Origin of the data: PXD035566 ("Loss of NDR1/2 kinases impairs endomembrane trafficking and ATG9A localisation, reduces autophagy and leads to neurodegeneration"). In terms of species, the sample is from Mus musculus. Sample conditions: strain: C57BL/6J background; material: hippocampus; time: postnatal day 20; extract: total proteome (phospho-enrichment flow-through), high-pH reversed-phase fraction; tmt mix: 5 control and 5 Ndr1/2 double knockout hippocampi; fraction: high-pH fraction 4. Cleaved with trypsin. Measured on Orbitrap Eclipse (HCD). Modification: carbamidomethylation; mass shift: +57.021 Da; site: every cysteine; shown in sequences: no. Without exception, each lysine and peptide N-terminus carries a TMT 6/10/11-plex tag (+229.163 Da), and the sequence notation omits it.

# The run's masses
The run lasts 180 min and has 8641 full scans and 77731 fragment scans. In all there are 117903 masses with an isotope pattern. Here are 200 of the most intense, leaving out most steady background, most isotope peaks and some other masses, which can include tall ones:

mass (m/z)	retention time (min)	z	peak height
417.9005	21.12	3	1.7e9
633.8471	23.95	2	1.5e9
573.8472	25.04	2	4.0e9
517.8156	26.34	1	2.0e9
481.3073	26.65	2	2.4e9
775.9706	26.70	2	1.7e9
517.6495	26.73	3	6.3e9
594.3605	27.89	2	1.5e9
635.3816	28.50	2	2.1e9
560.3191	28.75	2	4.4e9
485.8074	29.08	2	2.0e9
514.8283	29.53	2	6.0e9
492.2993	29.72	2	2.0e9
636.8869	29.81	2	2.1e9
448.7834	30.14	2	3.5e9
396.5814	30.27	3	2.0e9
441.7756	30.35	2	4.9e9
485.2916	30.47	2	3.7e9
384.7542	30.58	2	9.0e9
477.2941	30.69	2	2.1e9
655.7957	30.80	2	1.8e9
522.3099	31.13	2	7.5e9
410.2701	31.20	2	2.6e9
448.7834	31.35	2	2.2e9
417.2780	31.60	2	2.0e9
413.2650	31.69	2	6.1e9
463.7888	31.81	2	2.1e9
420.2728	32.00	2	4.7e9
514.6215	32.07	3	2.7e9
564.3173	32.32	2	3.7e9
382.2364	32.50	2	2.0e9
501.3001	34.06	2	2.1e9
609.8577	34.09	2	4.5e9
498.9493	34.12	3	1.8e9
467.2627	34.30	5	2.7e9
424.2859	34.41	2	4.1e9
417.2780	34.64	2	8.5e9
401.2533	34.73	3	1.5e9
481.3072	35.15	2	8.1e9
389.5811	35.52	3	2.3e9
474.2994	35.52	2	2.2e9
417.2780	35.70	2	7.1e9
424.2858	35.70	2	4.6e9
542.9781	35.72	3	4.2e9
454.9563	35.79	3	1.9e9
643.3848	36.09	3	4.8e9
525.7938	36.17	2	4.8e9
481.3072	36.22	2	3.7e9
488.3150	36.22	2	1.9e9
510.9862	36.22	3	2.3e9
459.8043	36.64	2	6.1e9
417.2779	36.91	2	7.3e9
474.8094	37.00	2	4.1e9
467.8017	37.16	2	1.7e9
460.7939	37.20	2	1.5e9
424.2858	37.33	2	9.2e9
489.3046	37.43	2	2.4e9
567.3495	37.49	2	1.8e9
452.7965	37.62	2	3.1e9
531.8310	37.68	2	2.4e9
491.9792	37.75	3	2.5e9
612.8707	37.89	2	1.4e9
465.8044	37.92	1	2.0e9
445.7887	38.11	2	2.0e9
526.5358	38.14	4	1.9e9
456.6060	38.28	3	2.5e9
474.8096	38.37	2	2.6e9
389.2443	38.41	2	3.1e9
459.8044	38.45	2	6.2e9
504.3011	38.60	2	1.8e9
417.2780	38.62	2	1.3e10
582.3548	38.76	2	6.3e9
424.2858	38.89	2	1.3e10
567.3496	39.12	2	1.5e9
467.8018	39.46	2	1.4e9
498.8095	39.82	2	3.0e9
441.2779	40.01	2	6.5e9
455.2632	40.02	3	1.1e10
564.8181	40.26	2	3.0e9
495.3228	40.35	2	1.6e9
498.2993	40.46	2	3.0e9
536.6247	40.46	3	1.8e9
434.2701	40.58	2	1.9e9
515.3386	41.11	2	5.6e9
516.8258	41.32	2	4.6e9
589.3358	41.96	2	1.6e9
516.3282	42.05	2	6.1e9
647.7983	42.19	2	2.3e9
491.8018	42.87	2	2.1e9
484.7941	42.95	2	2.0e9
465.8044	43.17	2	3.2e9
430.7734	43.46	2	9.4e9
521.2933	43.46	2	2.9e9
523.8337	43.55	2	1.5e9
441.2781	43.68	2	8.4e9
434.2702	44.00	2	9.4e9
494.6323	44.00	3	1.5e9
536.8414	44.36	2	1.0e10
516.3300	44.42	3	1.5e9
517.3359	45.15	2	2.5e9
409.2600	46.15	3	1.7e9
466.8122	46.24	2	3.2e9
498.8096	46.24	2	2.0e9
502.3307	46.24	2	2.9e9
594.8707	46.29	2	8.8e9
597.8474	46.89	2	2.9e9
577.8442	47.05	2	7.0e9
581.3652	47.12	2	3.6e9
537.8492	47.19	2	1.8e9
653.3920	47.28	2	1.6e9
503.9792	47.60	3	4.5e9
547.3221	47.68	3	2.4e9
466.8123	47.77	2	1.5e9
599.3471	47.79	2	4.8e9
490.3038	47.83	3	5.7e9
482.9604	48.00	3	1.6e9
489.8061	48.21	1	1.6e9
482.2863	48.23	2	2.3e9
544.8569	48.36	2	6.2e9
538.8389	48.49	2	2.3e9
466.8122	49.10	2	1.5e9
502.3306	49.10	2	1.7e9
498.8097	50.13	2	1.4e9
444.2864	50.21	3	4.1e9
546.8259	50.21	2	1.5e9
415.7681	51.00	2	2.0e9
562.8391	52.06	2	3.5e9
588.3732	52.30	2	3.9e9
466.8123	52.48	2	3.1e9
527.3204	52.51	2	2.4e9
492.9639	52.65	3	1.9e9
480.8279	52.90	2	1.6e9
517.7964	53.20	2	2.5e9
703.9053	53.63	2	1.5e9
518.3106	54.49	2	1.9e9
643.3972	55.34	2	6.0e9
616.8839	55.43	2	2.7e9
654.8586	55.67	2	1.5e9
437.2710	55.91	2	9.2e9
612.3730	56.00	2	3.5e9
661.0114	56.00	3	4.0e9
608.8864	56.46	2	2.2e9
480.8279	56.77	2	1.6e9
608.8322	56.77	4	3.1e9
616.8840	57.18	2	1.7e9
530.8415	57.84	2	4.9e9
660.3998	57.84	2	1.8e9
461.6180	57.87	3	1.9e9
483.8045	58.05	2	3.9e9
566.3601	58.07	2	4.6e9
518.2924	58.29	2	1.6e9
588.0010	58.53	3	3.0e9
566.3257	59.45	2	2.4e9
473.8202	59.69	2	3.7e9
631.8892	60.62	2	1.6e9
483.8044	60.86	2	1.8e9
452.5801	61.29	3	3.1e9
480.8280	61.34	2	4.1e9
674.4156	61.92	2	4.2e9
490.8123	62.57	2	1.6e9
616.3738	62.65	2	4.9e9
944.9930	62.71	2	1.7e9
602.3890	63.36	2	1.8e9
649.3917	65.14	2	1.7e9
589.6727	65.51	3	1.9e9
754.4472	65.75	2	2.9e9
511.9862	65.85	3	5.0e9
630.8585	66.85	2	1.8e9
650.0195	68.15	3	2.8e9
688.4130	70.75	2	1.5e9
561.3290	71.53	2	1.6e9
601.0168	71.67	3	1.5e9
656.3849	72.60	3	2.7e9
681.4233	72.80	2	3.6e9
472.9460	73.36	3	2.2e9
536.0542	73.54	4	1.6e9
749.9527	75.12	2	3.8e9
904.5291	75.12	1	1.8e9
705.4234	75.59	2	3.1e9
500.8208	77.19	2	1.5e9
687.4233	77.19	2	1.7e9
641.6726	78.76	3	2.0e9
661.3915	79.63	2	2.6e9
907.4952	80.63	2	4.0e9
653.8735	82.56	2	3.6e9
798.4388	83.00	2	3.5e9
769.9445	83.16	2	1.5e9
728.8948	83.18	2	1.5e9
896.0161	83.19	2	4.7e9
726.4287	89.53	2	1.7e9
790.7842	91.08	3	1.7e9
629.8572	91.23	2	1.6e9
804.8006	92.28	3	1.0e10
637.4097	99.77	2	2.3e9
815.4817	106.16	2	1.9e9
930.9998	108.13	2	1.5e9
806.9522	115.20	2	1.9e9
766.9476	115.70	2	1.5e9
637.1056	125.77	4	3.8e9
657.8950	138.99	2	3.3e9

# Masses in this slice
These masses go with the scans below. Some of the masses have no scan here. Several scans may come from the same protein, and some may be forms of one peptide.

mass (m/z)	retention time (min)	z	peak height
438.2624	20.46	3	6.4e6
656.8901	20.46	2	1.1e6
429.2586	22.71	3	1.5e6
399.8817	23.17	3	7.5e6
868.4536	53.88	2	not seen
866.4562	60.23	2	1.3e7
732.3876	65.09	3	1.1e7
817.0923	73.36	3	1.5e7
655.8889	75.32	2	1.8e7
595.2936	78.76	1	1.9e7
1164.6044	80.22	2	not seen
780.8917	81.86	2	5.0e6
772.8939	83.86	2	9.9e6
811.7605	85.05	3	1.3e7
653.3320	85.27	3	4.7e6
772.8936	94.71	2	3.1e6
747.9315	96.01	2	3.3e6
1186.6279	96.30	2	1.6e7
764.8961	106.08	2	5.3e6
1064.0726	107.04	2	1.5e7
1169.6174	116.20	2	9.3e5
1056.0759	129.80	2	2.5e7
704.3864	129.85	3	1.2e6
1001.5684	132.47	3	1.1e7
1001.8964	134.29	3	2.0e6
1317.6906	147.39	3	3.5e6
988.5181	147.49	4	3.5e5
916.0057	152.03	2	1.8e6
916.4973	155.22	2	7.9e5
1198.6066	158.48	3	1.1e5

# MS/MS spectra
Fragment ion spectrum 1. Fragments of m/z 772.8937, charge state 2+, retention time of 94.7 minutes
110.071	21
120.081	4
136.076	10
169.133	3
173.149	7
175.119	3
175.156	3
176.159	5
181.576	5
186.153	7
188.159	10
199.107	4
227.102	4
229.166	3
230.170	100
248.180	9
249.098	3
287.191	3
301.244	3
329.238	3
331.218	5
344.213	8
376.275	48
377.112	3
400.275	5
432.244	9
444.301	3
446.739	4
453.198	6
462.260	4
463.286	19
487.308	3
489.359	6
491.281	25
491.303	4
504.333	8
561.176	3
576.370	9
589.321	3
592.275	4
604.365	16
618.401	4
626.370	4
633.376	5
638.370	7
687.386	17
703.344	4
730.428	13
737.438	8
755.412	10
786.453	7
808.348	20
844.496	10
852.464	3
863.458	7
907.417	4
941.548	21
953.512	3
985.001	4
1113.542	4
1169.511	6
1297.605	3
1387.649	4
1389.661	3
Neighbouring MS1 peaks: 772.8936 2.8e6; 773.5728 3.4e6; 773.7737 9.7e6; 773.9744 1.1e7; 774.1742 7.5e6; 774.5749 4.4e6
Peak annotations: 376.275 (y1) | 491.303 (y2) | 638.370 (y3) | 737.438 (y4) | 852.464 (y5) | 953.512 (y6) | 1113.542 (y7) | 432.244 (b1) | 592.275 (b2) | 808.348 (b4) | 907.417 (b5) | 1169.511 (b7) | 377.112 (internal-CTD) | 120.081 (immonium F) | 230.170 (whole tag)
Interpretation: W(+15.99)CTDVFDK [90%]

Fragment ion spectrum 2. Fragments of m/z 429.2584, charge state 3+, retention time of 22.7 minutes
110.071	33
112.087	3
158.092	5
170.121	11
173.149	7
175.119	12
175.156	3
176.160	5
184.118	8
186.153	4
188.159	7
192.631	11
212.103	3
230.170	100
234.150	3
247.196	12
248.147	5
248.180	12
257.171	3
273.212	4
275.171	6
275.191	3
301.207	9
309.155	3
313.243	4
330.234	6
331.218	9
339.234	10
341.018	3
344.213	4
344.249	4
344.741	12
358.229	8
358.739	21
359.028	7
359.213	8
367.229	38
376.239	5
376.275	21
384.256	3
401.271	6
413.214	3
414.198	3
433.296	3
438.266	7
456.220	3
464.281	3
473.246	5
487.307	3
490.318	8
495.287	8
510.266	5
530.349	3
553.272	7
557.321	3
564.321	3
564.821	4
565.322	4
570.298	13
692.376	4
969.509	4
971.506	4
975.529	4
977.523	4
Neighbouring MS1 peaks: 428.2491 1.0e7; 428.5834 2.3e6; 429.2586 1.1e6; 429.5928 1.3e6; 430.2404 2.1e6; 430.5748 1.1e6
Peak annotations: 175.119 (y1) | 473.246 (y4) | 570.298 (y5) | 464.281 (y6²⁺) | 359.213 (b1) | 358.739 (b2²⁺) | 158.092 (y1-NH3) | 456.220 (y4-NH3) | 553.272 (y5-NH3) | 331.218 (a1) | 112.087 (immonium R-NH3) | 230.170 (whole tag)
Interpretation: EKPPNSR [75%]; else something unlisted [25%]

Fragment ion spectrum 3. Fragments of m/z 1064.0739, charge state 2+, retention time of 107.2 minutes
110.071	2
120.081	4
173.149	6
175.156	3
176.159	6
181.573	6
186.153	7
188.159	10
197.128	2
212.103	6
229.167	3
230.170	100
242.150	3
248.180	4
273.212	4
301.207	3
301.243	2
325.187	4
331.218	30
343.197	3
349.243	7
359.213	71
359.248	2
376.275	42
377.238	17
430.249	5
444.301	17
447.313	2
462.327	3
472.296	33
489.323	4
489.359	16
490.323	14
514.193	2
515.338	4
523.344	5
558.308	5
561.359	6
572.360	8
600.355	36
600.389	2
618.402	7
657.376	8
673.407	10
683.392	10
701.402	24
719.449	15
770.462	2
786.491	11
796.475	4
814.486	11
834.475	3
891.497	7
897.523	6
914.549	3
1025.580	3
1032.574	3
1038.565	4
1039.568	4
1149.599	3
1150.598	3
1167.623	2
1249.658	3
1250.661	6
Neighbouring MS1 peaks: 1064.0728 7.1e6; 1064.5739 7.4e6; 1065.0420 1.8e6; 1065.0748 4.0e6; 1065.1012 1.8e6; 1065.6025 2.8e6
Peak annotations: 376.275 (y1) | 489.359 (y2) | 618.402 (y3) | 719.449 (y4) | 834.475 (y5) | 891.497 (y6) | 1038.565 (y7) | 359.213 (b1) | 472.296 (b2) | 600.355 (b3) | 701.402 (b4) | 814.486 (b5) | 359.248 (y1-NH3) | 600.389 (y3-H2O) | 1149.599 (y8-NH3) | 1249.658 (y9-CH4SO) | 683.392 (b4-H2O) | 796.475 (b5-H2O) | 897.523 (b6-CH4SO) | 1025.580 (b7-CH4SO) | 331.218 (a1) | 444.301 (a2) | 572.360 (a3) | 673.407 (a4) | 786.491 (a5) | 242.150 (internal-IQ) | 325.187 (internal-IQT-H2O) | 343.197 (internal-IQT) | 120.081 (immonium F) | 230.170 (whole tag) | 1039.568 (y7 iso1) | 1150.598 (y8-NH3 iso1)
Interpretation: EIQTIM(+15.99)QFGDTEIK [99%]

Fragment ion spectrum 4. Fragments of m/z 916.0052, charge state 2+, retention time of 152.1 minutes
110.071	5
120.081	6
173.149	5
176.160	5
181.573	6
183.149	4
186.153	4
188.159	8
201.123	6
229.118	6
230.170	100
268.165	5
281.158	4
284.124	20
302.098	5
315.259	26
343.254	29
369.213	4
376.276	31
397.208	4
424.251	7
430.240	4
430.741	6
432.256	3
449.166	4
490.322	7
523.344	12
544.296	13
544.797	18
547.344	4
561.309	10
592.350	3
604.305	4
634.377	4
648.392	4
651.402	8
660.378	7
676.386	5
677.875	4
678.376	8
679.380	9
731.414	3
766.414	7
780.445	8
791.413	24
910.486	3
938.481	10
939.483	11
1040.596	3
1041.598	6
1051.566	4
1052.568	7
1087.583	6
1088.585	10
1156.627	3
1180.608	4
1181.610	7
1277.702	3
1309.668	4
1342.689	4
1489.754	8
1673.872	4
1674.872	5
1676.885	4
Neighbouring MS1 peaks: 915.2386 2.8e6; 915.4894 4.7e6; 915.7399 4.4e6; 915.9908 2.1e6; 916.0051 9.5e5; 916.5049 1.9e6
Peak annotations: 376.276 (y1) | 523.344 (y2) | 651.402 (y3) | 780.445 (y4) | 1040.596 (y6) | 343.254 (b1) | 490.322 (b2) | 547.344 (b3) | 676.386 (b4) | 791.413 (b5) | 938.481 (b6) | 1051.566 (b7) | 1180.608 (b8) | 634.377 (y3-NH3) | 315.259 (a1) | 648.392 (a4) | 910.486 (a6) | 302.098 (internal-GED) | 449.166 (internal-FGED) | 120.081 (immonium F) | 230.170 (whole tag) | 939.483 (b6 iso1)
Interpretation: IFGEDFIEQFK [99%]
Another precursor seems to contribute: GHHVAQLDPLGILDADLDSSVPADIISSTDK, 4+, precursor 915.24. Ions: 424.251 (b2) | 561.309 (b3) | 592.350 (y3) | 660.378 (b4) | 679.380 (y4) | 731.414 (b5) | 766.414 (y5) | 1087.583 (b8)

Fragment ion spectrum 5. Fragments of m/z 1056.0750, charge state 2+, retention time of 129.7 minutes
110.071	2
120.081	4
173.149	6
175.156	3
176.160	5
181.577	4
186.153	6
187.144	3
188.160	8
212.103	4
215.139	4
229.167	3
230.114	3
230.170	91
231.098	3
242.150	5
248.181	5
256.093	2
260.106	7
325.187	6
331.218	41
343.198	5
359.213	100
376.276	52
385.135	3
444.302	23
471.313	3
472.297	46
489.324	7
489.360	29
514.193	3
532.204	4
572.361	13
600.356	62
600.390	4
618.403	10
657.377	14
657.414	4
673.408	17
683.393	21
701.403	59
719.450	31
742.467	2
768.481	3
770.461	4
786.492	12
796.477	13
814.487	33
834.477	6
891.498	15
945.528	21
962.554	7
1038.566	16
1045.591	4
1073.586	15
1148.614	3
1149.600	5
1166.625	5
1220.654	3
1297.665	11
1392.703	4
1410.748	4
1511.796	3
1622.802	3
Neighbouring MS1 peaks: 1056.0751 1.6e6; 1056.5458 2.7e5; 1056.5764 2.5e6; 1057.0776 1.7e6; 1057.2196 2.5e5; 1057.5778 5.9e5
Compared with scan 3, the neutral mass is about 16.00 Da lighter. Shared peaks include that scan's b5, y1, y2, y3, y4, y5, y6 and y7.
Peak annotations: 376.276 (y1) | 489.360 (y2) | 618.403 (y3) | 719.450 (y4) | 834.477 (y5) | 891.498 (y6) | 1038.566 (y7) | 1166.625 (y8) | 1297.665 (y9) | 1410.748 (y10) | 1511.796 (y11) | 359.213 (b1) | 472.297 (b2) | 600.356 (b3) | 701.403 (b4) | 814.487 (b5) | 945.528 (b6) | 1073.586 (b7) | 1220.654 (b8) | 1392.703 (b10) | 1622.802 (b12) | 600.390 (y3-H2O) | 1148.614 (y8-H2O) | 1149.600 (y8-NH3) | 683.393 (b4-H2O) | 796.477 (b5-H2O) | 331.218 (a1) | 444.302 (a2) | 572.361 (a3) | 673.408 (a4) | 786.492 (a5) | 1045.591 (a7) | 187.144 (internal-TI-CO) | 212.103 (internal-QT-H2O) | 215.139 (internal-TI) | 230.114 (internal-QT) | 231.098 (internal-TE) | 242.150 (internal-IQ) | 260.106 (internal-MQ) | 325.187 (internal-IQT-H2O) | 343.198 (internal-IQT) | 120.081 (immonium F) | 230.170 (whole tag)
Interpretation: EIQTIMQFGDTEIK [99%]

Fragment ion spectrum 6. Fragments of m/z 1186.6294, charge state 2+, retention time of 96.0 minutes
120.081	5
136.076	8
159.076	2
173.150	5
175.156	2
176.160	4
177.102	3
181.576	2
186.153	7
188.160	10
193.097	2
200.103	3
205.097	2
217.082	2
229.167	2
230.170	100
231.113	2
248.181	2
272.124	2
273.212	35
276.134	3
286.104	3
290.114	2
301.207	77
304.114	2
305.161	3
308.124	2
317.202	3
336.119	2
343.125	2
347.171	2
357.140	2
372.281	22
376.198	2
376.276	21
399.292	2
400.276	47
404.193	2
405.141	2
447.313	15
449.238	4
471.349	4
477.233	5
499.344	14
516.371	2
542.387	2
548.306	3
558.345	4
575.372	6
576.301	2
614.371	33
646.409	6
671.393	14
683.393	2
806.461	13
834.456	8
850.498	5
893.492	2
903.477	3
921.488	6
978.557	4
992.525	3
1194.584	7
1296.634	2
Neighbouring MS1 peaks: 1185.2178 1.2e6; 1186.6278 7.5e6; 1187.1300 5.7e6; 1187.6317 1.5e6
Peak annotations: 376.276 (y1) | 447.313 (y2) | 575.372 (y3) | 646.409 (y4) | 850.498 (y6) | 978.557 (y8) | 301.207 (b1) | 400.276 (b2) | 499.344 (b3) | 614.371 (b4) | 671.393 (b5) | 834.456 (b6) | 921.488 (b7) | 992.525 (b8) | 1194.584 (b10) | 558.345 (y3-NH3) | 903.477 (b7-H2O) | 273.212 (a1) | 372.281 (a2) | 471.349 (a3) | 806.461 (a6) | 893.492 (a7) | 159.076 (internal-SA) | 177.102 (internal-GF-CO) | 200.103 (internal-AQ) | 205.097 (internal-GF) | 217.082 (internal-DT) | 272.124 (internal-VN(+0.98)G) | 276.134 (internal-AGF) | 286.104 (internal-SDT-H2O) | 290.114 (internal-GYS-H2O) | 304.114 (internal-SDT) | 308.124 (internal-GYS) | 336.119 (internal-N(+0.98)GY) | 347.171 (internal-FAQ) | 404.193 (internal-GFAQ) | 120.081 (immonium F) | 136.076 (immonium Y) | 230.170 (whole tag)
Interpretation: AVVN(+0.98)GYSASDTVGAGFAQAK [99%]

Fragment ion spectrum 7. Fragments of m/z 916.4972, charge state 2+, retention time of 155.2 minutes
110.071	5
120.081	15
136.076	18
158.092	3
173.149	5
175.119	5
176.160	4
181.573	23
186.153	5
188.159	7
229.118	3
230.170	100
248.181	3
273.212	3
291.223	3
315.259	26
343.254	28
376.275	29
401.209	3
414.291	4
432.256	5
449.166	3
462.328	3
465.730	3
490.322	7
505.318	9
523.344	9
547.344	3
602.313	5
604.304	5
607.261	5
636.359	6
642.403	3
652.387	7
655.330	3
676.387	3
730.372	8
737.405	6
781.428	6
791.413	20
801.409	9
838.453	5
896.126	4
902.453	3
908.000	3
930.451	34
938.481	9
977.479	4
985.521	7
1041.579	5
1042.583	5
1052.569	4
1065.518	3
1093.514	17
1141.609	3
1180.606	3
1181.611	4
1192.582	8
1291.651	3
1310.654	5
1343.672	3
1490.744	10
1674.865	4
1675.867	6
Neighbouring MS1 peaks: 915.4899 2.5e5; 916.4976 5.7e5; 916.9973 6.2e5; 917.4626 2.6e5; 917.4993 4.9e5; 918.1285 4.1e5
Compared with scan 4, this peptide measures about 0.98 Da heavier. The peaks in common include scan 4's b2, b3, b4, b5, b6, b8, y1 and y2. Shifted by that mass: that scan's y3 to 652.387, y4 to 781.428, y6 to 1041.579.
Peak annotations: 376.275 (y1) | 523.344 (y2) | 652.387 (y3) | 781.428 (y4) | 1041.579 (y6) | 343.254 (b1) | 490.322 (b2) | 547.344 (b3) | 676.387 (b4) | 791.413 (b5) | 938.481 (b6) | 1180.606 (b8) | 1291.651 (b9-H2O) | 315.259 (a1) | 462.328 (a2) | 449.166 (internal-FGED) | 120.081 (immonium F) | 230.170 (whole tag) | 1042.583 (y6 iso1) | 1181.611 (b8 iso1)
Interpretation: IFGEDFIEQ(+0.98)FK [99%]

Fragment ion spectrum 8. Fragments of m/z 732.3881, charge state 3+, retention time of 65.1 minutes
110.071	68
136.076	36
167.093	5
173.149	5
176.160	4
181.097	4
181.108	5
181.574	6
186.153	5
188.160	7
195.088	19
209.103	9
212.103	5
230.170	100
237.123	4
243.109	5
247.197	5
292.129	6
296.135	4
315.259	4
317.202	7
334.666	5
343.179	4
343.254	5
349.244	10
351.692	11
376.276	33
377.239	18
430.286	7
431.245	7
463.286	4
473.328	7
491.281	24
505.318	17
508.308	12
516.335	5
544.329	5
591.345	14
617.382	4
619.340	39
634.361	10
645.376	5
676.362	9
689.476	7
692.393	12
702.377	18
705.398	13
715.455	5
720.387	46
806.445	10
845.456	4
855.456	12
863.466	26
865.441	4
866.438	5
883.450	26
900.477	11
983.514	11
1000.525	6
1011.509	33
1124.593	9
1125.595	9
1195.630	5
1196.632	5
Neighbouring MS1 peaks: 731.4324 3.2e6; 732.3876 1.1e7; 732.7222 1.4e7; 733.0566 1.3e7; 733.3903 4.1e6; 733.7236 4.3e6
Peak annotations: 376.276 (y1) | 505.318 (y2) | 634.361 (y3) | 705.398 (y4) | 806.445 (y5) | 863.466 (y6) | 1000.525 (y7) | 377.239 (b1) | 491.281 (b2) | 619.340 (b3) | 720.387 (b4) | 883.450 (b5) | 1011.509 (b6) | 1124.593 (b7) | 1195.630 (b8) | 845.456 (y6-H2O) | 702.377 (b4-H2O) | 865.441 (b5-H2O) | 349.244 (a1) | 463.286 (a2) | 591.345 (a3) | 692.393 (a4) | 855.456 (a5) | 983.514 (a6) | 167.093 (internal-HG-CO) | 181.108 (internal-AH-CO) | 195.088 (internal-HG) | 209.103 (internal-AH) | 243.109 (internal-NQ) | 292.129 (internal-YQ) | 296.135 (internal-HGT) | 110.071 (immonium H) | 136.076 (immonium Y) | 230.170 (whole tag) | 1125.595 (b7 iso1) | 1196.632 (b8 iso1)
Interpretation: FNQTYQLAHGTAEEK [99%]

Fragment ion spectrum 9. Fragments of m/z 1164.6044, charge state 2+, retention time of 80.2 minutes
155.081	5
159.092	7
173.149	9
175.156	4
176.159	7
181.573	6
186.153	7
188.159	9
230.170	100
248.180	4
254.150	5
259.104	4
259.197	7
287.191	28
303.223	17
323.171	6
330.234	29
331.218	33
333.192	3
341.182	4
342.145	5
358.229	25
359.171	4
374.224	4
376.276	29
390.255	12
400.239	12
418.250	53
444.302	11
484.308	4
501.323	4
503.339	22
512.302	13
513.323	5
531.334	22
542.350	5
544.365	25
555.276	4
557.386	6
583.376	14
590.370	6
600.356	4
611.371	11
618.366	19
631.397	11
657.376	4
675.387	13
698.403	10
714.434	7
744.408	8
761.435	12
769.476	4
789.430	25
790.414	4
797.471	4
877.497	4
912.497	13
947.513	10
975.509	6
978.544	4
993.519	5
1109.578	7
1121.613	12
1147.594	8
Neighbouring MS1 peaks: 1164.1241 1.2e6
Peak annotations: 376.276 (y1) | 544.365 (y3) | 631.397 (y4) | 287.191 (b1) | 358.229 (b2) | 512.302 (b4) | 611.371 (b5) | 698.403 (b6) | 797.471 (b7) | 912.497 (b8) | 714.434 (y5-CH4SO) | 877.497 (y6-CH4SO) | 978.544 (y7-CH4SO) | 1109.578 (b10-CH4SO) | 259.197 (a1) | 330.234 (a2) | 484.308 (a4) | 583.376 (a5) | 769.476 (a7) | 254.150 (internal-PGV) | 341.182 (internal-PGVS) | 555.276 (internal-PGVSVD) | 230.170 (whole tag)
Interpretation: GAPGVSVDM(+15.99)NITYM(+15.99)SPAK [99%]

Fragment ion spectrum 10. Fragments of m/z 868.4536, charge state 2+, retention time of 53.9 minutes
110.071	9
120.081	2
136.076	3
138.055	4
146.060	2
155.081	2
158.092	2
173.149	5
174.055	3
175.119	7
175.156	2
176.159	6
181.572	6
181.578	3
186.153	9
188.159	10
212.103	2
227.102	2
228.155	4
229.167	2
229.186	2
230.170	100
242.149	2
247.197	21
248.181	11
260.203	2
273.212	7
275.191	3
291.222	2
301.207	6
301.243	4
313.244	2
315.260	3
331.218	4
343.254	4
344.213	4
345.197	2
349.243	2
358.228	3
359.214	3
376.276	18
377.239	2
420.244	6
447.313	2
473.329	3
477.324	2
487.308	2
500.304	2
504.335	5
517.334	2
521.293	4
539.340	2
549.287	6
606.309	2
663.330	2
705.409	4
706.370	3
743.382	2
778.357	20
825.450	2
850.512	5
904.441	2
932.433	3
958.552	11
Peak annotations: 376.276 (y1) | 504.335 (y2) | 705.409 (y4) | 958.552 (y7) | 420.244 (b1) | 549.287 (b2) | 606.309 (b3) | 663.330 (b4) | 778.357 (b5) | 932.433 (b7) | 487.308 (y2-NH3) | 521.293 (a2) | 904.441 (a7) | 230.170 (whole tag)
Interpretation: W(+3.99)EGGDPGVSNQK [90%]

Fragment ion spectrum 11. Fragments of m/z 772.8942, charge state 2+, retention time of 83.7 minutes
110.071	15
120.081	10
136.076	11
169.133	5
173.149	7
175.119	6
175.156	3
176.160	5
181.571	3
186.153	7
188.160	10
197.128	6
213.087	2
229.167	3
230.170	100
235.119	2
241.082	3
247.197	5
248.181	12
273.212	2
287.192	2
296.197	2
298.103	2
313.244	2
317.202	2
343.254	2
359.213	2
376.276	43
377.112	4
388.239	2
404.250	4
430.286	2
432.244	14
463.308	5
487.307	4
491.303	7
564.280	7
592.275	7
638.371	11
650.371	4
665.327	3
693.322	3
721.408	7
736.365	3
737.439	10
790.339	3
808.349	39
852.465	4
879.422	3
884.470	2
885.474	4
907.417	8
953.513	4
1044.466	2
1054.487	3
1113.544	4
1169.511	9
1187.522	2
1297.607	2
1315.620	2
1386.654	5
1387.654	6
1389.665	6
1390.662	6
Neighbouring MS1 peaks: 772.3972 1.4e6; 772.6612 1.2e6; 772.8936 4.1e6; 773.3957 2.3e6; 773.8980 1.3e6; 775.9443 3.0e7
Same precursor as scan 1, but 11 min earlier. The peaks in common include that scan's b7, y1, y2, y3, y4, y5, y6 and y7.
Peak annotations: 376.276 (y1) | 491.303 (y2) | 638.371 (y3) | 737.439 (y4) | 852.465 (y5) | 953.513 (y6) | 1113.544 (y7) | 432.244 (b1) | 592.275 (b2) | 693.322 (b3) | 808.349 (b4) | 907.417 (b5) | 1054.487 (b6) | 1169.511 (b7) | 790.339 (b4-H2O) | 404.250 (a1) | 564.280 (a2) | 665.327 (a3) | 879.422 (a5) | 377.112 (internal-CTD) | 120.081 (immonium F) | 230.170 (whole tag)
Interpretation: W(+15.99)CTDVFDK [90%]

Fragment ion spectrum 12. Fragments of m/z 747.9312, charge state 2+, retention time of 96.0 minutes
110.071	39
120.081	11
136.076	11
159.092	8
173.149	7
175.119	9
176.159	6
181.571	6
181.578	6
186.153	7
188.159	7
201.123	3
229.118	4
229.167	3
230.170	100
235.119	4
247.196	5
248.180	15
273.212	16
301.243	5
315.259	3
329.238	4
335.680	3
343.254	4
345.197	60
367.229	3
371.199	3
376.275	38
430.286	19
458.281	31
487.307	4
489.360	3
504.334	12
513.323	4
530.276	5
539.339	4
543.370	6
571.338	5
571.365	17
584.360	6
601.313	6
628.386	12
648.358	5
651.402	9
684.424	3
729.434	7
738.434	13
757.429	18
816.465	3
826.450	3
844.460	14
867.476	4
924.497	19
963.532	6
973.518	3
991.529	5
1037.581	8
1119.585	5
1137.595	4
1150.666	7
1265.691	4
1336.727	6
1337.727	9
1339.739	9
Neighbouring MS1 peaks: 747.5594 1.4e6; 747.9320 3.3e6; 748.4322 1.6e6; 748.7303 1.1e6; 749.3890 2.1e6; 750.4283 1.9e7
Peak annotations: 376.275 (y1) | 504.334 (y2) | 651.402 (y3) | 738.434 (y4) | 867.476 (y5) | 924.497 (y6) | 1037.581 (y7) | 1150.666 (y8) | 345.197 (b1) | 458.281 (b2) | 571.365 (b3) | 628.386 (b4) | 757.429 (b5) | 844.460 (b6) | 991.529 (b7) | 1119.585 (b8) | 487.307 (y2-NH3) | 826.450 (b6-H2O) | 973.518 (b7-H2O) | 430.286 (a2) | 543.370 (a3) | 729.434 (a5) | 816.465 (a6) | 963.532 (a7) | 120.081 (immonium F) | 230.170 (whole tag)
Interpretation: DLLGESFQK [99%]

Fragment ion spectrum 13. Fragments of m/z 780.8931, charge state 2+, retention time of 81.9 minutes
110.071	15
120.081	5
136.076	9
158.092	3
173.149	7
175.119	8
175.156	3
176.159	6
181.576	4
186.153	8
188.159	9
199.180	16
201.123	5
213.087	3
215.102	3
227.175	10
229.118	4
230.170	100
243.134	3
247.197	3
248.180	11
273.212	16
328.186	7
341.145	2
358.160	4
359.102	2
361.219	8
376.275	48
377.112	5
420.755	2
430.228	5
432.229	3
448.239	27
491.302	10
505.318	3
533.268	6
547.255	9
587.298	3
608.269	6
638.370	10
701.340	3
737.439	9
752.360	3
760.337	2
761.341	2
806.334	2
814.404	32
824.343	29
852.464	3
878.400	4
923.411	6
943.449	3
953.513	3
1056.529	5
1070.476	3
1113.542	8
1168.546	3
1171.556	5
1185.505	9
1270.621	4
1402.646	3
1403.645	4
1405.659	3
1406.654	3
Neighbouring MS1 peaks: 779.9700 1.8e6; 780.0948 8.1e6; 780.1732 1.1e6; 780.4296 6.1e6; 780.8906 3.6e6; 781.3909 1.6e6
Compared with scan 11, the neutral mass is about 16.00 Da heavier. Recurring here: that scan's y1, y2, y3, y4, y5, y6 and y7. Shifted by that mass: that scan's b1 to 448.239, b2 to 608.269, b4 to 824.343, b5 to 923.411, b6 to 1070.476.
Peak annotations: 376.275 (y1) | 491.302 (y2) | 638.370 (y3) | 737.439 (y4) | 852.464 (y5) | 953.513 (y6) | 1113.542 (y7) | 448.239 (b1) | 608.269 (b2) | 824.343 (b4) | 923.411 (b5) | 1070.476 (b6) | 1185.505 (b7) | 806.334 (b4-H2O) | 359.102 (internal-CTD-H2O) | 377.112 (internal-CTD) | 120.081 (immonium F) | 230.170 (whole tag)
Interpretation: W(+31.99)CTDVFDK [90%]

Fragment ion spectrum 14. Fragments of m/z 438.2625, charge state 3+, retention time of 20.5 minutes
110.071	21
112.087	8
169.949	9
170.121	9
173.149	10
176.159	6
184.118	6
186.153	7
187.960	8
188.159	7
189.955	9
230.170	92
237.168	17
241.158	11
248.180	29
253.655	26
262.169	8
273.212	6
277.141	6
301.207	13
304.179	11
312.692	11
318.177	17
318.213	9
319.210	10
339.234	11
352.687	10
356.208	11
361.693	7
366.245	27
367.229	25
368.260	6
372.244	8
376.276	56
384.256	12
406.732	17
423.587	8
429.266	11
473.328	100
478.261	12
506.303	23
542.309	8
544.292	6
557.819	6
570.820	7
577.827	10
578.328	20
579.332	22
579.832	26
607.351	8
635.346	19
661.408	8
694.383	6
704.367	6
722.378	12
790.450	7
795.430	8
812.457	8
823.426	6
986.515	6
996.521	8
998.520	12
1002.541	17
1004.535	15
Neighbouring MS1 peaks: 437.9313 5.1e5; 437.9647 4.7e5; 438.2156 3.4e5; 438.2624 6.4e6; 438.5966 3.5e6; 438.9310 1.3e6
Peak annotations: 376.276 (y1) | 473.328 (y2) | 237.168 (y2²⁺) | 661.408 (y4) | 790.450 (y5) | 367.229 (b1) | 184.118 (b1²⁺) | 262.169 (b2²⁺) | 506.303 (b2-NH3) | 253.655 (b2-NH3²⁺) | 635.346 (b3-NH3) | 318.177 (b3-NH3²⁺) | 722.378 (b4-NH3) | 361.693 (b4-NH3²⁺) | 823.426 (b5-NH3) | 339.234 (a1) | 110.071 (immonium H) | 112.087 (immonium R-NH3) | 230.170 (whole tag)
Interpretation: HRESTPK [99%]

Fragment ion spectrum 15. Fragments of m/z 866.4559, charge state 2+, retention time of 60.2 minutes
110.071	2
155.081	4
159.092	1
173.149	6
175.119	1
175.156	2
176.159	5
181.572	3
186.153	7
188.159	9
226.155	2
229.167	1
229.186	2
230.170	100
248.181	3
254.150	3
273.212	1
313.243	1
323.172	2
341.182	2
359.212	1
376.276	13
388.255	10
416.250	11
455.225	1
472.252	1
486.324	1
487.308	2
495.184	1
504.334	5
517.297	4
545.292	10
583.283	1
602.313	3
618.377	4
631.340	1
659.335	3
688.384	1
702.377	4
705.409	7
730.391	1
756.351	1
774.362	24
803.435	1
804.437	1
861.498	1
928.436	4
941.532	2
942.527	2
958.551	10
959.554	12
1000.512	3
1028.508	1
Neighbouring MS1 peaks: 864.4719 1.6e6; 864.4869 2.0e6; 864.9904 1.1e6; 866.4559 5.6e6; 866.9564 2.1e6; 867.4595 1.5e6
Against scan 10, this peptide measures about 4.00 Da lighter. Shared peaks include scan 10's y1, y2, y4 and y7. Moved by the same mass: that scan's b1 to 416.250, b2 to 545.292, b3 to 602.313, b4 to 659.335, b5 to 774.362.
Peak annotations: 376.276 (y1) | 504.334 (y2) | 618.377 (y3) | 705.409 (y4) | 861.498 (y6) | 958.551 (y7) | 416.250 (b1) | 545.292 (b2) | 602.313 (b3) | 659.335 (b4) | 774.362 (b5) | 928.436 (b7) | 486.324 (y2-H2O) | 487.308 (y2-NH3) | 688.384 (y4-NH3) | 941.532 (y7-NH3) | 756.351 (b5-H2O) | 388.255 (a1) | 517.297 (a2) | 631.340 (a4) | 254.150 (internal-PGV) | 341.182 (internal-PGVS) | 455.225 (internal-PGVSN) | 583.283 (internal-PGVSNQ) | 159.092 (immonium W) | 230.170 (whole tag)
Interpretation: WEGGDPGVSNQK [99%]

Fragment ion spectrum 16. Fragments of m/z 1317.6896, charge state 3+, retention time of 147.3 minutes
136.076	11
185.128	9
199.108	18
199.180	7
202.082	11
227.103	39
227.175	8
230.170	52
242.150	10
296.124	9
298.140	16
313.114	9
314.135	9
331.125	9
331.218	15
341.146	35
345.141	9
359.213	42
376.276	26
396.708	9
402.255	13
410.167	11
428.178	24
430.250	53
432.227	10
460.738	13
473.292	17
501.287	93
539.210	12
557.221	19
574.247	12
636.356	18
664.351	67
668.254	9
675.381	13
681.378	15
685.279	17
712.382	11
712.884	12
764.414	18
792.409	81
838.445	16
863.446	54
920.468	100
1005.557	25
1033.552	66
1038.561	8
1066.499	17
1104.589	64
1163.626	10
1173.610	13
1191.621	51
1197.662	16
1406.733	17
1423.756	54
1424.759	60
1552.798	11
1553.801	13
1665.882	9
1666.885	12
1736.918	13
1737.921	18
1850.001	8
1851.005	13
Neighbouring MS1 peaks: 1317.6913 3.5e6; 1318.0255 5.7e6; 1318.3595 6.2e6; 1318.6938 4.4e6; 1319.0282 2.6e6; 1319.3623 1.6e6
Peak annotations: 376.276 (y1) | 1197.662 (y8) | 1423.756 (y10) | 712.382 (y10²⁺) | 1552.798 (y11) | 1665.882 (y12) | 1736.918 (y13) | 1850.001 (y14) | 359.213 (b1) | 430.250 (b2) | 501.287 (b3) | 664.351 (b4) | 792.409 (b5) | 863.446 (b6) | 920.468 (b7) | 1033.552 (b8) | 1104.589 (b9) | 1191.621 (b10) | 675.381 (y3-NH3) | 838.445 (y4-NH3) | 1038.561 (y6-NH3) | 1406.733 (y10-NH3) | 1173.610 (b10-H2O) | 331.218 (a1) | 402.255 (a2) | 473.292 (a3) | 636.356 (a4) | 764.414 (a5) | 1005.557 (a8) | 1163.626 (a10) | 185.128 (internal-LA) | 199.108 (internal-PE-CO) | 199.180 (internal-LI-CO) | 202.082 (internal-NS) | 227.103 (internal-PE) | 227.175 (internal-LI) | 242.150 (internal-QL) | 296.124 (internal-SPE-H2O) | 298.140 (internal-PEA) | 313.114 (internal-ENS-H2O) | 314.135 (internal-SPE) | 331.125 (internal-ENS) | 341.146 (internal-PEN) | 345.141 (internal-SEQ) | 428.178 (internal-SPEN) | 557.221 (internal-PENSE) | 685.279 (internal-PENSEQ) | 136.076 (immonium Y) | 230.170 (whole tag) | 712.884 (y10²⁺ iso1) | 1424.759 (y10 iso1) | 1553.801 (y11 iso1) | 1666.885 (y12 iso1) | 1737.921 (y13 iso1) | 1851.005 (y14 iso1)
Interpretation: EAAYQAGLASPENSEQLIIALEPEAASIYCRK [99%]

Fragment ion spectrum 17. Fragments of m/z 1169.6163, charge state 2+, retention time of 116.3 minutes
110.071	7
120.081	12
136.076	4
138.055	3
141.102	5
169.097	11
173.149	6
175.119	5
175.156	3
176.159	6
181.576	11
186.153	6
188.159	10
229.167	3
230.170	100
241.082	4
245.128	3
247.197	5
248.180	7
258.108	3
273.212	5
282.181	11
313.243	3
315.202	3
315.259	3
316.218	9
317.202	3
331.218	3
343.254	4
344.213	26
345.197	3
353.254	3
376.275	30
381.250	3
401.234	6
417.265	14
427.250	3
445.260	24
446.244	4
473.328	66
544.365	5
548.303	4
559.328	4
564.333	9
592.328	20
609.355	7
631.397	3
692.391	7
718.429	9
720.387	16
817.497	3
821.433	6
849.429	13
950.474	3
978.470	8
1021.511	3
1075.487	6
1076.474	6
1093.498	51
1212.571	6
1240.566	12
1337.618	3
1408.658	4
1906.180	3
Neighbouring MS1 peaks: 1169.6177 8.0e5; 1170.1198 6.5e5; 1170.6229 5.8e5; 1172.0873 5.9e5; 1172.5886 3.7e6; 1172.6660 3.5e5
Peak annotations: 376.275 (y1) | 473.328 (y2) | 544.365 (y3) | 631.397 (y4) | 718.429 (y5) | 817.497 (y6) | 344.213 (b1) | 445.260 (b2) | 592.328 (b3) | 720.387 (b4) | 849.429 (b5) | 978.470 (b6) | 1093.498 (b7) | 1240.566 (b8) | 1337.618 (b9) | 1408.658 (b10) | 427.250 (b2-H2O) | 1075.487 (b7-H2O) | 1076.474 (b7-NH3) | 316.218 (a1) | 417.265 (a2) | 564.333 (a3) | 692.391 (a4) | 821.433 (a5) | 950.474 (a6) | 1212.571 (a8) | 141.102 (internal-PA-CO) | 169.097 (internal-PA) | 245.128 (internal-FP) | 258.108 (internal-QE) | 282.181 (internal-PAL) | 381.250 (internal-PALV) | 120.081 (immonium F) | 230.170 (whole tag)
Interpretation: NTFQEEDFPALVSSAPK [99%]

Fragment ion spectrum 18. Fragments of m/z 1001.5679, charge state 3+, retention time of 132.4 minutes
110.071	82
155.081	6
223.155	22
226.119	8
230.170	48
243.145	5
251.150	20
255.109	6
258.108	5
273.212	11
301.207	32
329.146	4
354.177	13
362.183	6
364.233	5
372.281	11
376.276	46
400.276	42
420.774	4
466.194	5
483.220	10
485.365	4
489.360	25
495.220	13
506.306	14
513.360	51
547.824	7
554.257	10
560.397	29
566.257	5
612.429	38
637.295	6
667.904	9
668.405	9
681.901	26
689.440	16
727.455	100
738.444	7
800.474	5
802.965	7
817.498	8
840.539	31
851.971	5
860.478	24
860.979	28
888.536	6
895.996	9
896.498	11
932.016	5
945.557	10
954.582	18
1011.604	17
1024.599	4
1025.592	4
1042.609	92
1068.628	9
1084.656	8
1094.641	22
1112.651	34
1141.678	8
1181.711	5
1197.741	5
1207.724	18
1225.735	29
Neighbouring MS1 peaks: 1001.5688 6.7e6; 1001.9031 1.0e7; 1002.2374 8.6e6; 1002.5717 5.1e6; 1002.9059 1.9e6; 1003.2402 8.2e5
Peak annotations: 376.276 (y1) | 489.360 (y2) | 560.397 (y3) | 689.440 (y4) | 817.498 (y5) | 888.536 (y6) | 945.557 (y7) | 1042.609 (y8) | 1141.678 (y9) | 301.207 (b1) | 400.276 (b2) | 513.360 (b3) | 612.429 (b4) | 727.455 (b5) | 840.539 (b6) | 954.582 (b7) | 1011.604 (b8) | 1112.651 (b9) | 1225.735 (b10) | 681.901 (b11²⁺) | 738.444 (b12²⁺) | 802.965 (b13²⁺) | 860.478 (b14²⁺) | 895.996 (b15²⁺) | 800.474 (y5-NH3) | 1024.599 (y8-H2O) | 1025.592 (y8-NH3) | 1094.641 (b9-H2O) | 1207.724 (b10-H2O) | 851.971 (b14-NH3²⁺) | 273.212 (a1) | 372.281 (a2) | 485.365 (a3) | 1084.656 (a9) | 1197.741 (a10) | 155.081 (internal-PG) | 223.155 (internal-LH-CO) | 226.119 (internal-PGA) | 251.150 (internal-LH) | 258.108 (internal-QE) | 329.146 (internal-AQE) | 354.177 (internal-PGAQ) | 364.233 (internal-LHI) | 483.220 (internal-PGAQE) | 495.220 (internal-HIED) | 554.257 (internal-PGAQEA) | 110.071 (immonium H) | 230.170 (whole tag) | 860.979 (b14²⁺ iso1) | 896.498 (b15²⁺ iso1)
Interpretation: AVLVDLNGTLHIEDAAVPGAQEALK [99%]

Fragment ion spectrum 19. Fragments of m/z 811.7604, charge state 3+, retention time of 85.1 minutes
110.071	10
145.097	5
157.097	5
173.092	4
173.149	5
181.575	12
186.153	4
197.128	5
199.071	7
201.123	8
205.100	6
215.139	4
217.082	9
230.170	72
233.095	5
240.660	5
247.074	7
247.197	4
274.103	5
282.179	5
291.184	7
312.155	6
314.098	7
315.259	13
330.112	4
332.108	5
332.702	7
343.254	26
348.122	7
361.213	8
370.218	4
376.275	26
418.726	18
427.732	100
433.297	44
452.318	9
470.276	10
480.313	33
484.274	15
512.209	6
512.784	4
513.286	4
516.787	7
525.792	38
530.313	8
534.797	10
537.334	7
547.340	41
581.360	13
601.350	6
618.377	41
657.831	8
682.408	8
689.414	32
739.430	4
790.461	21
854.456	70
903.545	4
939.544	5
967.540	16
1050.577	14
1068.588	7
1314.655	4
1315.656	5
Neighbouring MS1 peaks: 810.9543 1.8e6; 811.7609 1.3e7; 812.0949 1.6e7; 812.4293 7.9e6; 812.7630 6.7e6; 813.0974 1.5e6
Peak annotations: 376.275 (y1) | 433.297 (y2) | 547.340 (y3) | 618.377 (y4) | 689.414 (y5) | 790.461 (y6) | 903.545 (y7) | 343.254 (b1) | 480.313 (b2) | 240.660 (b2²⁺) | 581.360 (b3) | 291.184 (b3²⁺) | 682.408 (b4) | 739.430 (b5) | 370.218 (b5²⁺) | 854.456 (b6) | 427.732 (b6²⁺) | 967.540 (b7) | 484.274 (b7²⁺) | 1068.588 (b8) | 534.797 (b8²⁺) | 1314.655 (b10) | 657.831 (b10²⁺) | 530.313 (y3-NH3) | 601.350 (y4-NH3) | 282.179 (b3-H2O²⁺) | 332.702 (b4-H2O²⁺) | 361.213 (b5-H2O²⁺) | 418.726 (b6-H2O²⁺) | 1050.577 (b8-H2O) | 525.792 (b8-H2O²⁺) | 315.259 (a1) | 452.318 (a2) | 939.544 (a7) | 145.097 (internal-TA-CO) | 173.092 (internal-TA) | 197.128 (internal-LT-H2O) | 199.071 (internal-DT-H2O) | 205.100 (internal-TM-CO) | 215.139 (internal-LT) | 217.082 (internal-DT) | 233.095 (internal-TM) | 247.074 (internal-MD) | 274.103 (internal-TGD) | 314.098 (internal-DTD-H2O) | 330.112 (internal-TMD-H2O) | 332.108 (internal-DTD) | 348.122 (internal-TMD) | 110.071 (immonium H) | 230.170 (whole tag) | 1315.656 (b10 iso1)
Interpretation: LHTTGDLTMDTDLTAANGK [99%]

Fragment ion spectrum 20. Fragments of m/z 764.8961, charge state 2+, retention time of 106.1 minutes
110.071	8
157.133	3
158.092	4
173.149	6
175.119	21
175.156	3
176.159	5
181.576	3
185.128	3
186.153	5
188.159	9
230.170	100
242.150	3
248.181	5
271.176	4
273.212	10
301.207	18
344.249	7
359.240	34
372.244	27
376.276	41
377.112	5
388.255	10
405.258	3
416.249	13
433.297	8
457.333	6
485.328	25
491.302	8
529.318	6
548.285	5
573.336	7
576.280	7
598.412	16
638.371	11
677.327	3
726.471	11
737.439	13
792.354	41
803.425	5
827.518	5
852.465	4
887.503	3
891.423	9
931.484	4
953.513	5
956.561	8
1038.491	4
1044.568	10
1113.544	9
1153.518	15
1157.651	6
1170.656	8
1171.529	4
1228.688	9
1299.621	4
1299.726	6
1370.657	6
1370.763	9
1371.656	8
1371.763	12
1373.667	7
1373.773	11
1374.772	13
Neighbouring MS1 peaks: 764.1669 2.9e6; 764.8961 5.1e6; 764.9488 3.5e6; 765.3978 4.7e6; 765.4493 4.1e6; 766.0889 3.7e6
Relative to scan 1, the neutral mass is about 16.00 Da lighter. Recurring here: scan 1's y1, y2, y3, y4, y5, y6 and y7. Moved by the same mass: scan 1's b1 to 416.249, b2 to 576.280, b4 to 792.354, b5 to 891.423, b7 to 1153.518.
Peak annotations: 376.276 (y1) | 491.302 (y2) | 638.371 (y3) | 737.439 (y4) | 852.465 (y5) | 953.513 (y6) | 1113.544 (y7) | 416.249 (b1) | 576.280 (b2) | 677.327 (b3) | 792.354 (b4) | 891.423 (b5) | 1038.491 (b6) | 1153.518 (b7) | 388.255 (a1) | 548.285 (a2) | 377.112 (internal-CTD) | 230.170 (whole tag)
Interpretation: WCTDVFDK [99%]
Another precursor seems to contribute: AAILQTEVDALR, 2+, precursor 764.95. Ions: 175.119 (y1) | 359.240 (y3) | 372.244 (b2) | 485.328 (b3) | 573.336 (y5) | 598.412 (b4) | 726.471 (b5) | 803.425 (y7) | 827.518 (b6) | 931.484 (y8) | 956.561 (b7) | 1044.568 (y9) | 1157.651 (y10) | 1170.656 (b9) | 1228.688 (y11)

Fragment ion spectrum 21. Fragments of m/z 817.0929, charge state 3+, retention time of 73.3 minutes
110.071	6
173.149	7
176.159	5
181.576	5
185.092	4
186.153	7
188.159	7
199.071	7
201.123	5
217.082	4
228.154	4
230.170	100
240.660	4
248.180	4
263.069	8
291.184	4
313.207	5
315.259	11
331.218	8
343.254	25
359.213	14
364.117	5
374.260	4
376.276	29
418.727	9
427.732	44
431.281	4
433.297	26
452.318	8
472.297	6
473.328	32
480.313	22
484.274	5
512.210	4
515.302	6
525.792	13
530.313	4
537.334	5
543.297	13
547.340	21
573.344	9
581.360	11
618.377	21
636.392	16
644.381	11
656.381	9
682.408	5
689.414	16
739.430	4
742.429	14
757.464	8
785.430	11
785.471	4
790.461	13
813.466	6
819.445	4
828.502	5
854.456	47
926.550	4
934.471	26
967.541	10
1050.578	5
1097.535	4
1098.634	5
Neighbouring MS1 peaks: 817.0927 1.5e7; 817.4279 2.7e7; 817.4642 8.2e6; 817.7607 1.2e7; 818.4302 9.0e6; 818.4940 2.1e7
Compared with scan 19, this peptide measures about 16.00 Da heavier. Shared peaks include scan 19's b7, b7²⁺, y1, y2, y3, y4, y5 and y6.
Peak annotations: 376.276 (y1) | 433.297 (y2) | 547.340 (y3) | 618.377 (y4) | 689.414 (y5) | 790.461 (y6) | 343.254 (b1) | 480.313 (b2) | 240.660 (b2²⁺) | 581.360 (b3) | 291.184 (b3²⁺) | 682.408 (b4) | 739.430 (b5) | 854.456 (b6) | 427.732 (b6²⁺) | 967.541 (b7) | 484.274 (b7²⁺) | 530.313 (y3-NH3) | 418.727 (b6-H2O²⁺) | 1050.578 (b8-H2O) | 525.792 (b8-H2O²⁺) | 315.259 (a1) | 452.318 (a2) | 199.071 (internal-DT-H2O) | 217.082 (internal-DT) | 263.069 (internal-M(+15.99)D) | 364.117 (internal-TM(+15.99)D) | 110.071 (immonium H) | 230.170 (whole tag)
Interpretation: LHTTGDLTM(+15.99)DTDLTAANGK [99%]

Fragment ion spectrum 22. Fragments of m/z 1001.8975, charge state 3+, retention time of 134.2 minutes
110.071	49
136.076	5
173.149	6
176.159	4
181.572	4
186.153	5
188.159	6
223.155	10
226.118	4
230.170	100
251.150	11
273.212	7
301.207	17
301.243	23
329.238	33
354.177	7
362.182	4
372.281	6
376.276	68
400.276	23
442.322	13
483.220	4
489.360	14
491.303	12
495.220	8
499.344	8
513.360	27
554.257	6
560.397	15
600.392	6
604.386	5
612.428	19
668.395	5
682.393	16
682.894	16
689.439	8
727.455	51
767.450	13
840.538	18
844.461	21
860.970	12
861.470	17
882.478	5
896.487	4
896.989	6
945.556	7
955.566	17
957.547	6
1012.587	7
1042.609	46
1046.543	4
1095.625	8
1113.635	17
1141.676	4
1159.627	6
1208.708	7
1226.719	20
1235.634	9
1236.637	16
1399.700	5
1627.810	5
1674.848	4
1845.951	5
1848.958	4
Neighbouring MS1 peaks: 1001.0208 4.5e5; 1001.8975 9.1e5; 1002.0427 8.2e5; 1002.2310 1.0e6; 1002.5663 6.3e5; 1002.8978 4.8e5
Relative to scan 18, the neutral mass is about 0.99 Da heavier. Recurring here: that scan's b6, y1, y2, y3, y4, y7, y8 and y9. Moved by the same mass, divided by the ion's charge: that scan's b7 to 955.566, b8 to 1012.587, b9 to 1113.635, b10 to 1226.719, b11²⁺ to 682.393.
Peak annotations: 376.276 (y1) | 489.360 (y2) | 560.397 (y3) | 689.439 (y4) | 945.556 (y7) | 1042.609 (y8) | 1141.676 (y9) | 301.207 (b1) | 400.276 (b2) | 513.360 (b3) | 612.428 (b4) | 727.455 (b5) | 840.538 (b6) | 955.566 (b7) | 1012.587 (b8) | 1113.635 (b9) | 1226.719 (b10) | 682.393 (b11²⁺) | 860.970 (b14²⁺) | 896.487 (b15²⁺) | 1095.625 (b9-H2O) | 1208.708 (b10-H2O) | 273.212 (a1) | 372.281 (a2) | 223.155 (internal-LH-CO) | 226.118 (internal-PGA) | 251.150 (internal-LH) | 354.177 (internal-PGAQ) | 483.220 (internal-PGAQE) | 495.220 (internal-HIED) | 554.257 (internal-PGAQEA) | 110.071 (immonium H) | 230.170 (whole tag) | 682.894 (b11²⁺ iso1) | 861.470 (b14²⁺ iso1) | 896.989 (b15²⁺ iso1)
Interpretation: AVLVDLN(+0.98)GTLHIEDAAVPGAQEALK [99%]

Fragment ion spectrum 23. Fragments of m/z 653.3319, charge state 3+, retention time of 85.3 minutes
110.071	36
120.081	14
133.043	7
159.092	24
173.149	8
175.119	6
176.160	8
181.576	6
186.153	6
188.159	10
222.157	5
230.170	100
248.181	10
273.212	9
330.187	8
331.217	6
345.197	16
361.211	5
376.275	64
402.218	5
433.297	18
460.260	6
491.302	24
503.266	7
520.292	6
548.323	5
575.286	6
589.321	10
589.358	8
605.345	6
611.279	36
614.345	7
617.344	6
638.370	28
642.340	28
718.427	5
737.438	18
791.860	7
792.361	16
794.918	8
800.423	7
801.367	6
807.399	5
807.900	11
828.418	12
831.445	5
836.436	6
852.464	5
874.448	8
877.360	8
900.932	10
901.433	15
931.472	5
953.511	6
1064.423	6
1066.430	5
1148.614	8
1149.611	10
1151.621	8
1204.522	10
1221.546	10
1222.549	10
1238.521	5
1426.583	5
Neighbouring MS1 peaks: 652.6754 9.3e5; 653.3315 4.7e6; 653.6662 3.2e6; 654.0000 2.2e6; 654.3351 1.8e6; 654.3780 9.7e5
Against scan 20, the neutral mass is about 429.20 Da heavier. Recurring here: that scan's y1, y2, y3, y4, y5 and y6. Moved by the same mass: scan 20's b4 to 1221.546 (b8 here).
Peak annotations: 376.275 (y1) | 491.302 (y2) | 638.370 (y3) | 737.438 (y4) | 852.464 (y5) | 953.511 (y6) | 807.399 (y11²⁺) | 345.197 (b1) | 402.218 (b2) | 503.266 (b3) | 330.187 (b4²⁺) | 1221.546 (b8) | 611.279 (b8²⁺) | 791.860 (b11²⁺) | 642.340 (b4-NH3) | 828.418 (b5-NH3) | 1204.522 (b8-NH3) | 120.081 (immonium F) | 133.043 (immonium C(cam)) | 159.092 (immonium W) | 230.170 (whole tag) | 1222.549 (b8 iso1)
Interpretation: DGTRWCTDVFDK [99%]
Another precursor seems to contribute: MLDIGGDK, 2+, precursor 653.87. Ions: 548.323 (y3) | 589.321 (b3) | 605.345 (y4) | 718.427 (y5) | 931.472 (b7)

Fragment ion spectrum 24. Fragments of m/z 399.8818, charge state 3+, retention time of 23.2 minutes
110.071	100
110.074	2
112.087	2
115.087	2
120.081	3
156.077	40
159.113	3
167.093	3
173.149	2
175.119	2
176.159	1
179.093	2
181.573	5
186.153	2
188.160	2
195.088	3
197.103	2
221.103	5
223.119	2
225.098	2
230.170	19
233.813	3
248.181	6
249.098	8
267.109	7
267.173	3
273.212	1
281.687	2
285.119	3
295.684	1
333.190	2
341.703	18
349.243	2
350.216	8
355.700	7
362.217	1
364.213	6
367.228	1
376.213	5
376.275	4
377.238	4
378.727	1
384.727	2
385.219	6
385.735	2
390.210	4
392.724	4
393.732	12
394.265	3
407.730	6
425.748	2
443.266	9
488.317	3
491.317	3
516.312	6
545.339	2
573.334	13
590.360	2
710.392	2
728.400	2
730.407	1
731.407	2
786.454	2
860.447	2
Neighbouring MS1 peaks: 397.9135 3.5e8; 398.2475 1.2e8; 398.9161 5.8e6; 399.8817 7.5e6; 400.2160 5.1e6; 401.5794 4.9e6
Peak annotations: 156.077 (y1) | 285.119 (y2) | 377.238 (b1) | 267.173 (b2²⁺) | 590.360 (b3) | 295.684 (b3²⁺) | 364.213 (b4²⁺) | 407.730 (b5²⁺) | 267.109 (y2-H2O) | 516.312 (b2-NH3) | 573.334 (b3-NH3) | 710.392 (b4-NH3) | 355.700 (b4-NH3²⁺) | 349.243 (a1) | 167.093 (internal-GH-CO) | 195.088 (internal-GH) | 197.103 (internal-HS-CO) | 225.098 (internal-HS) | 110.071 (immonium H) | 112.087 (immonium R-NH3) | 120.081 (immonium F) | 230.170 (whole tag)
Interpretation: FRGHSVEH [99%]

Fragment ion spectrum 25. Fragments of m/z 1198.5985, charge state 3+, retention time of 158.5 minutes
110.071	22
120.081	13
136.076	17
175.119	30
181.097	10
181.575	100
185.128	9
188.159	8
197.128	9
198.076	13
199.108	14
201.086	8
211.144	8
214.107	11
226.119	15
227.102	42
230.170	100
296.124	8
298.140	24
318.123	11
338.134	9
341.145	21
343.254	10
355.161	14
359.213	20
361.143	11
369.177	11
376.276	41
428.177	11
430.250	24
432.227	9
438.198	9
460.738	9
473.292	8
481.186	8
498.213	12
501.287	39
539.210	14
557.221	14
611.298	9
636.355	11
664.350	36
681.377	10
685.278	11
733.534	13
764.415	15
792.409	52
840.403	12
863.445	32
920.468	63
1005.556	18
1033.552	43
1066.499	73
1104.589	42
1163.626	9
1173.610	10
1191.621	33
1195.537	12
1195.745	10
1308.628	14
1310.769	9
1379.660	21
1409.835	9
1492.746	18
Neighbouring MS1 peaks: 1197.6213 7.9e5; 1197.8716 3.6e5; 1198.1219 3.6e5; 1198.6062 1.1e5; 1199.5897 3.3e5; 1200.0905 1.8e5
Against scan 16, this peptide measures about 357.27 Da lighter. The peaks in common include that scan's b3, b4, b5, b6, b7, b8, b9 and b10. Moved by the same mass: that scan's y8 to 840.403 (y7 here), y10 to 1066.499 (y9 here), y11 to 1195.537 (y10 here), y12 to 1308.628 (y11 here), y13 to 1379.660 (y12 here).
Peak annotations: 175.119 (y1) | 498.213 (y3) | 611.298 (y4) | 840.403 (y7) | 1066.499 (y9) | 1195.537 (y10) | 1308.628 (y11) | 1379.660 (y12) | 1492.746 (y13) | 359.213 (b1) | 430.250 (b2) | 501.287 (b3) | 664.350 (b4) | 792.409 (b5) | 863.445 (b6) | 920.468 (b7) | 1033.552 (b8) | 1104.589 (b9) | 1191.621 (b10) | 318.123 (y2-NH3) | 481.186 (y3-NH3) | 1173.610 (b10-H2O) | 473.292 (a3) | 636.355 (a4) | 764.415 (a5) | 1005.556 (a8) | 1163.626 (a10) | 185.128 (internal-LA) | 199.108 (internal-PE-CO) | 201.086 (internal-EA) | 227.102 (internal-PE) | 298.140 (internal-PEA) | 341.145 (internal-PEN) | 369.177 (internal-PEAA) | 428.177 (internal-SPEN) | 557.221 (internal-PENSE) | 685.278 (internal-PENSEQ) | 136.076 (immonium Y) | 230.170 (whole tag)
Interpretation: EAAYQAGLASPENSEQLIIALEPEAASIYCR [99%]

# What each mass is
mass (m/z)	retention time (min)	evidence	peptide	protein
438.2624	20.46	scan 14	HRESTPK	Ttll12
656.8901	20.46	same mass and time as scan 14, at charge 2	HRESTPK	Ttll12
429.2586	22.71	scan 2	EKPPNSR (uncertain)	Znf598, if the peptide is right
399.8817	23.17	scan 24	FRGHSVEH	Hspa12a
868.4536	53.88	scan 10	W(+3.99)EGGDPGVSNQK	Hspa12a
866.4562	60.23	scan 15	WEGGDPGVSNQK	Hspa12a
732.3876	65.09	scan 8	FNQTYQLAHGTAEEK	Ttll12
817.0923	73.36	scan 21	LHTTGDLTM(+15.99)DTDLTAANGK	Hspa12a
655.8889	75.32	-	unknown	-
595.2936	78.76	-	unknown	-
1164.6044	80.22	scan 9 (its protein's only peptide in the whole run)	GAPGVSVDM(+15.99)NITYM(+15.99)SPAK	Acot13 (rests on one peptide)
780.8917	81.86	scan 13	W(+31.99)CTDVFDK	Hspa12a
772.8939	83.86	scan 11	W(+15.99)CTDVFDK	Hspa12a
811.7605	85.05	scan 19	LHTTGDLTMDTDLTAANGK	Hspa12a
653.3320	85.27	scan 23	DGTRWCTDVFDK	Hspa12a
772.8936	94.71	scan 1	W(+15.99)CTDVFDK	Hspa12a
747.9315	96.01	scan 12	DLLGESFQK	Znf598
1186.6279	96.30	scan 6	AVVN(+0.98)GYSASDTVGAGFAQAK	Hspa12a
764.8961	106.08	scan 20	WCTDVFDK	Hspa12a
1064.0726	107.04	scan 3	EIQTIM(+15.99)QFGDTEIK	Hspa12a
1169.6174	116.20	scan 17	NTFQEEDFPALVSSAPK	Znf598
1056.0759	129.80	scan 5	EIQTIMQFGDTEIK	Hspa12a
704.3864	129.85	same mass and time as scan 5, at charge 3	EIQTIMQFGDTEIK	Hspa12a
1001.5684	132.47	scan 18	AVLVDLNGTLHIEDAAVPGAQEALK	Hdhd2
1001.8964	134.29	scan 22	AVLVDLN(+0.98)GTLHIEDAAVPGAQEALK	Hdhd2
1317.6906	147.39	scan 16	EAAYQAGLASPENSEQLIIALEPEAASIYCRK	Hspa12a
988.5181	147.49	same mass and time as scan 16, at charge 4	EAAYQAGLASPENSEQLIIALEPEAASIYCRK	Hspa12a
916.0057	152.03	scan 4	IFGEDFIEQFK	Hspa12a
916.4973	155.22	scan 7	IFGEDFIEQ(+0.98)FK	Hspa12a
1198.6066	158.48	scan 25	EAAYQAGLASPENSEQLIIALEPEAASIYCR	Hspa12a

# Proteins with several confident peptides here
- Scans 1, 3, 4, 5, 6, 7, 10, 11, 13, 15, 16, 19, 20, 21, 23, 24 and 25: 10 peptides of Heat shock 70 kDa protein 12A (Hspa12a, Q8K0U4). These scans cover residues 87-98, 143-161, 217-248, 261-280, 362-372, 416-423, 559-570 and 641-654 of its 675 residues.
- Scans 8 and 14: 2 peptides of Tubulin--tyrosine ligase-like protein 12 (Ttll12, Q3UDE2). These scans cover residues 168-182 and 436-442 of its 639 residues.
- Scans 12 and 17: 2 peptides of E3 ubiquitin-protein ligase ZNF598 (Znf598, Q80YR4). These scans cover residues 474-490 and 805-813 of its 908 residues. Scan 2 may belong here too.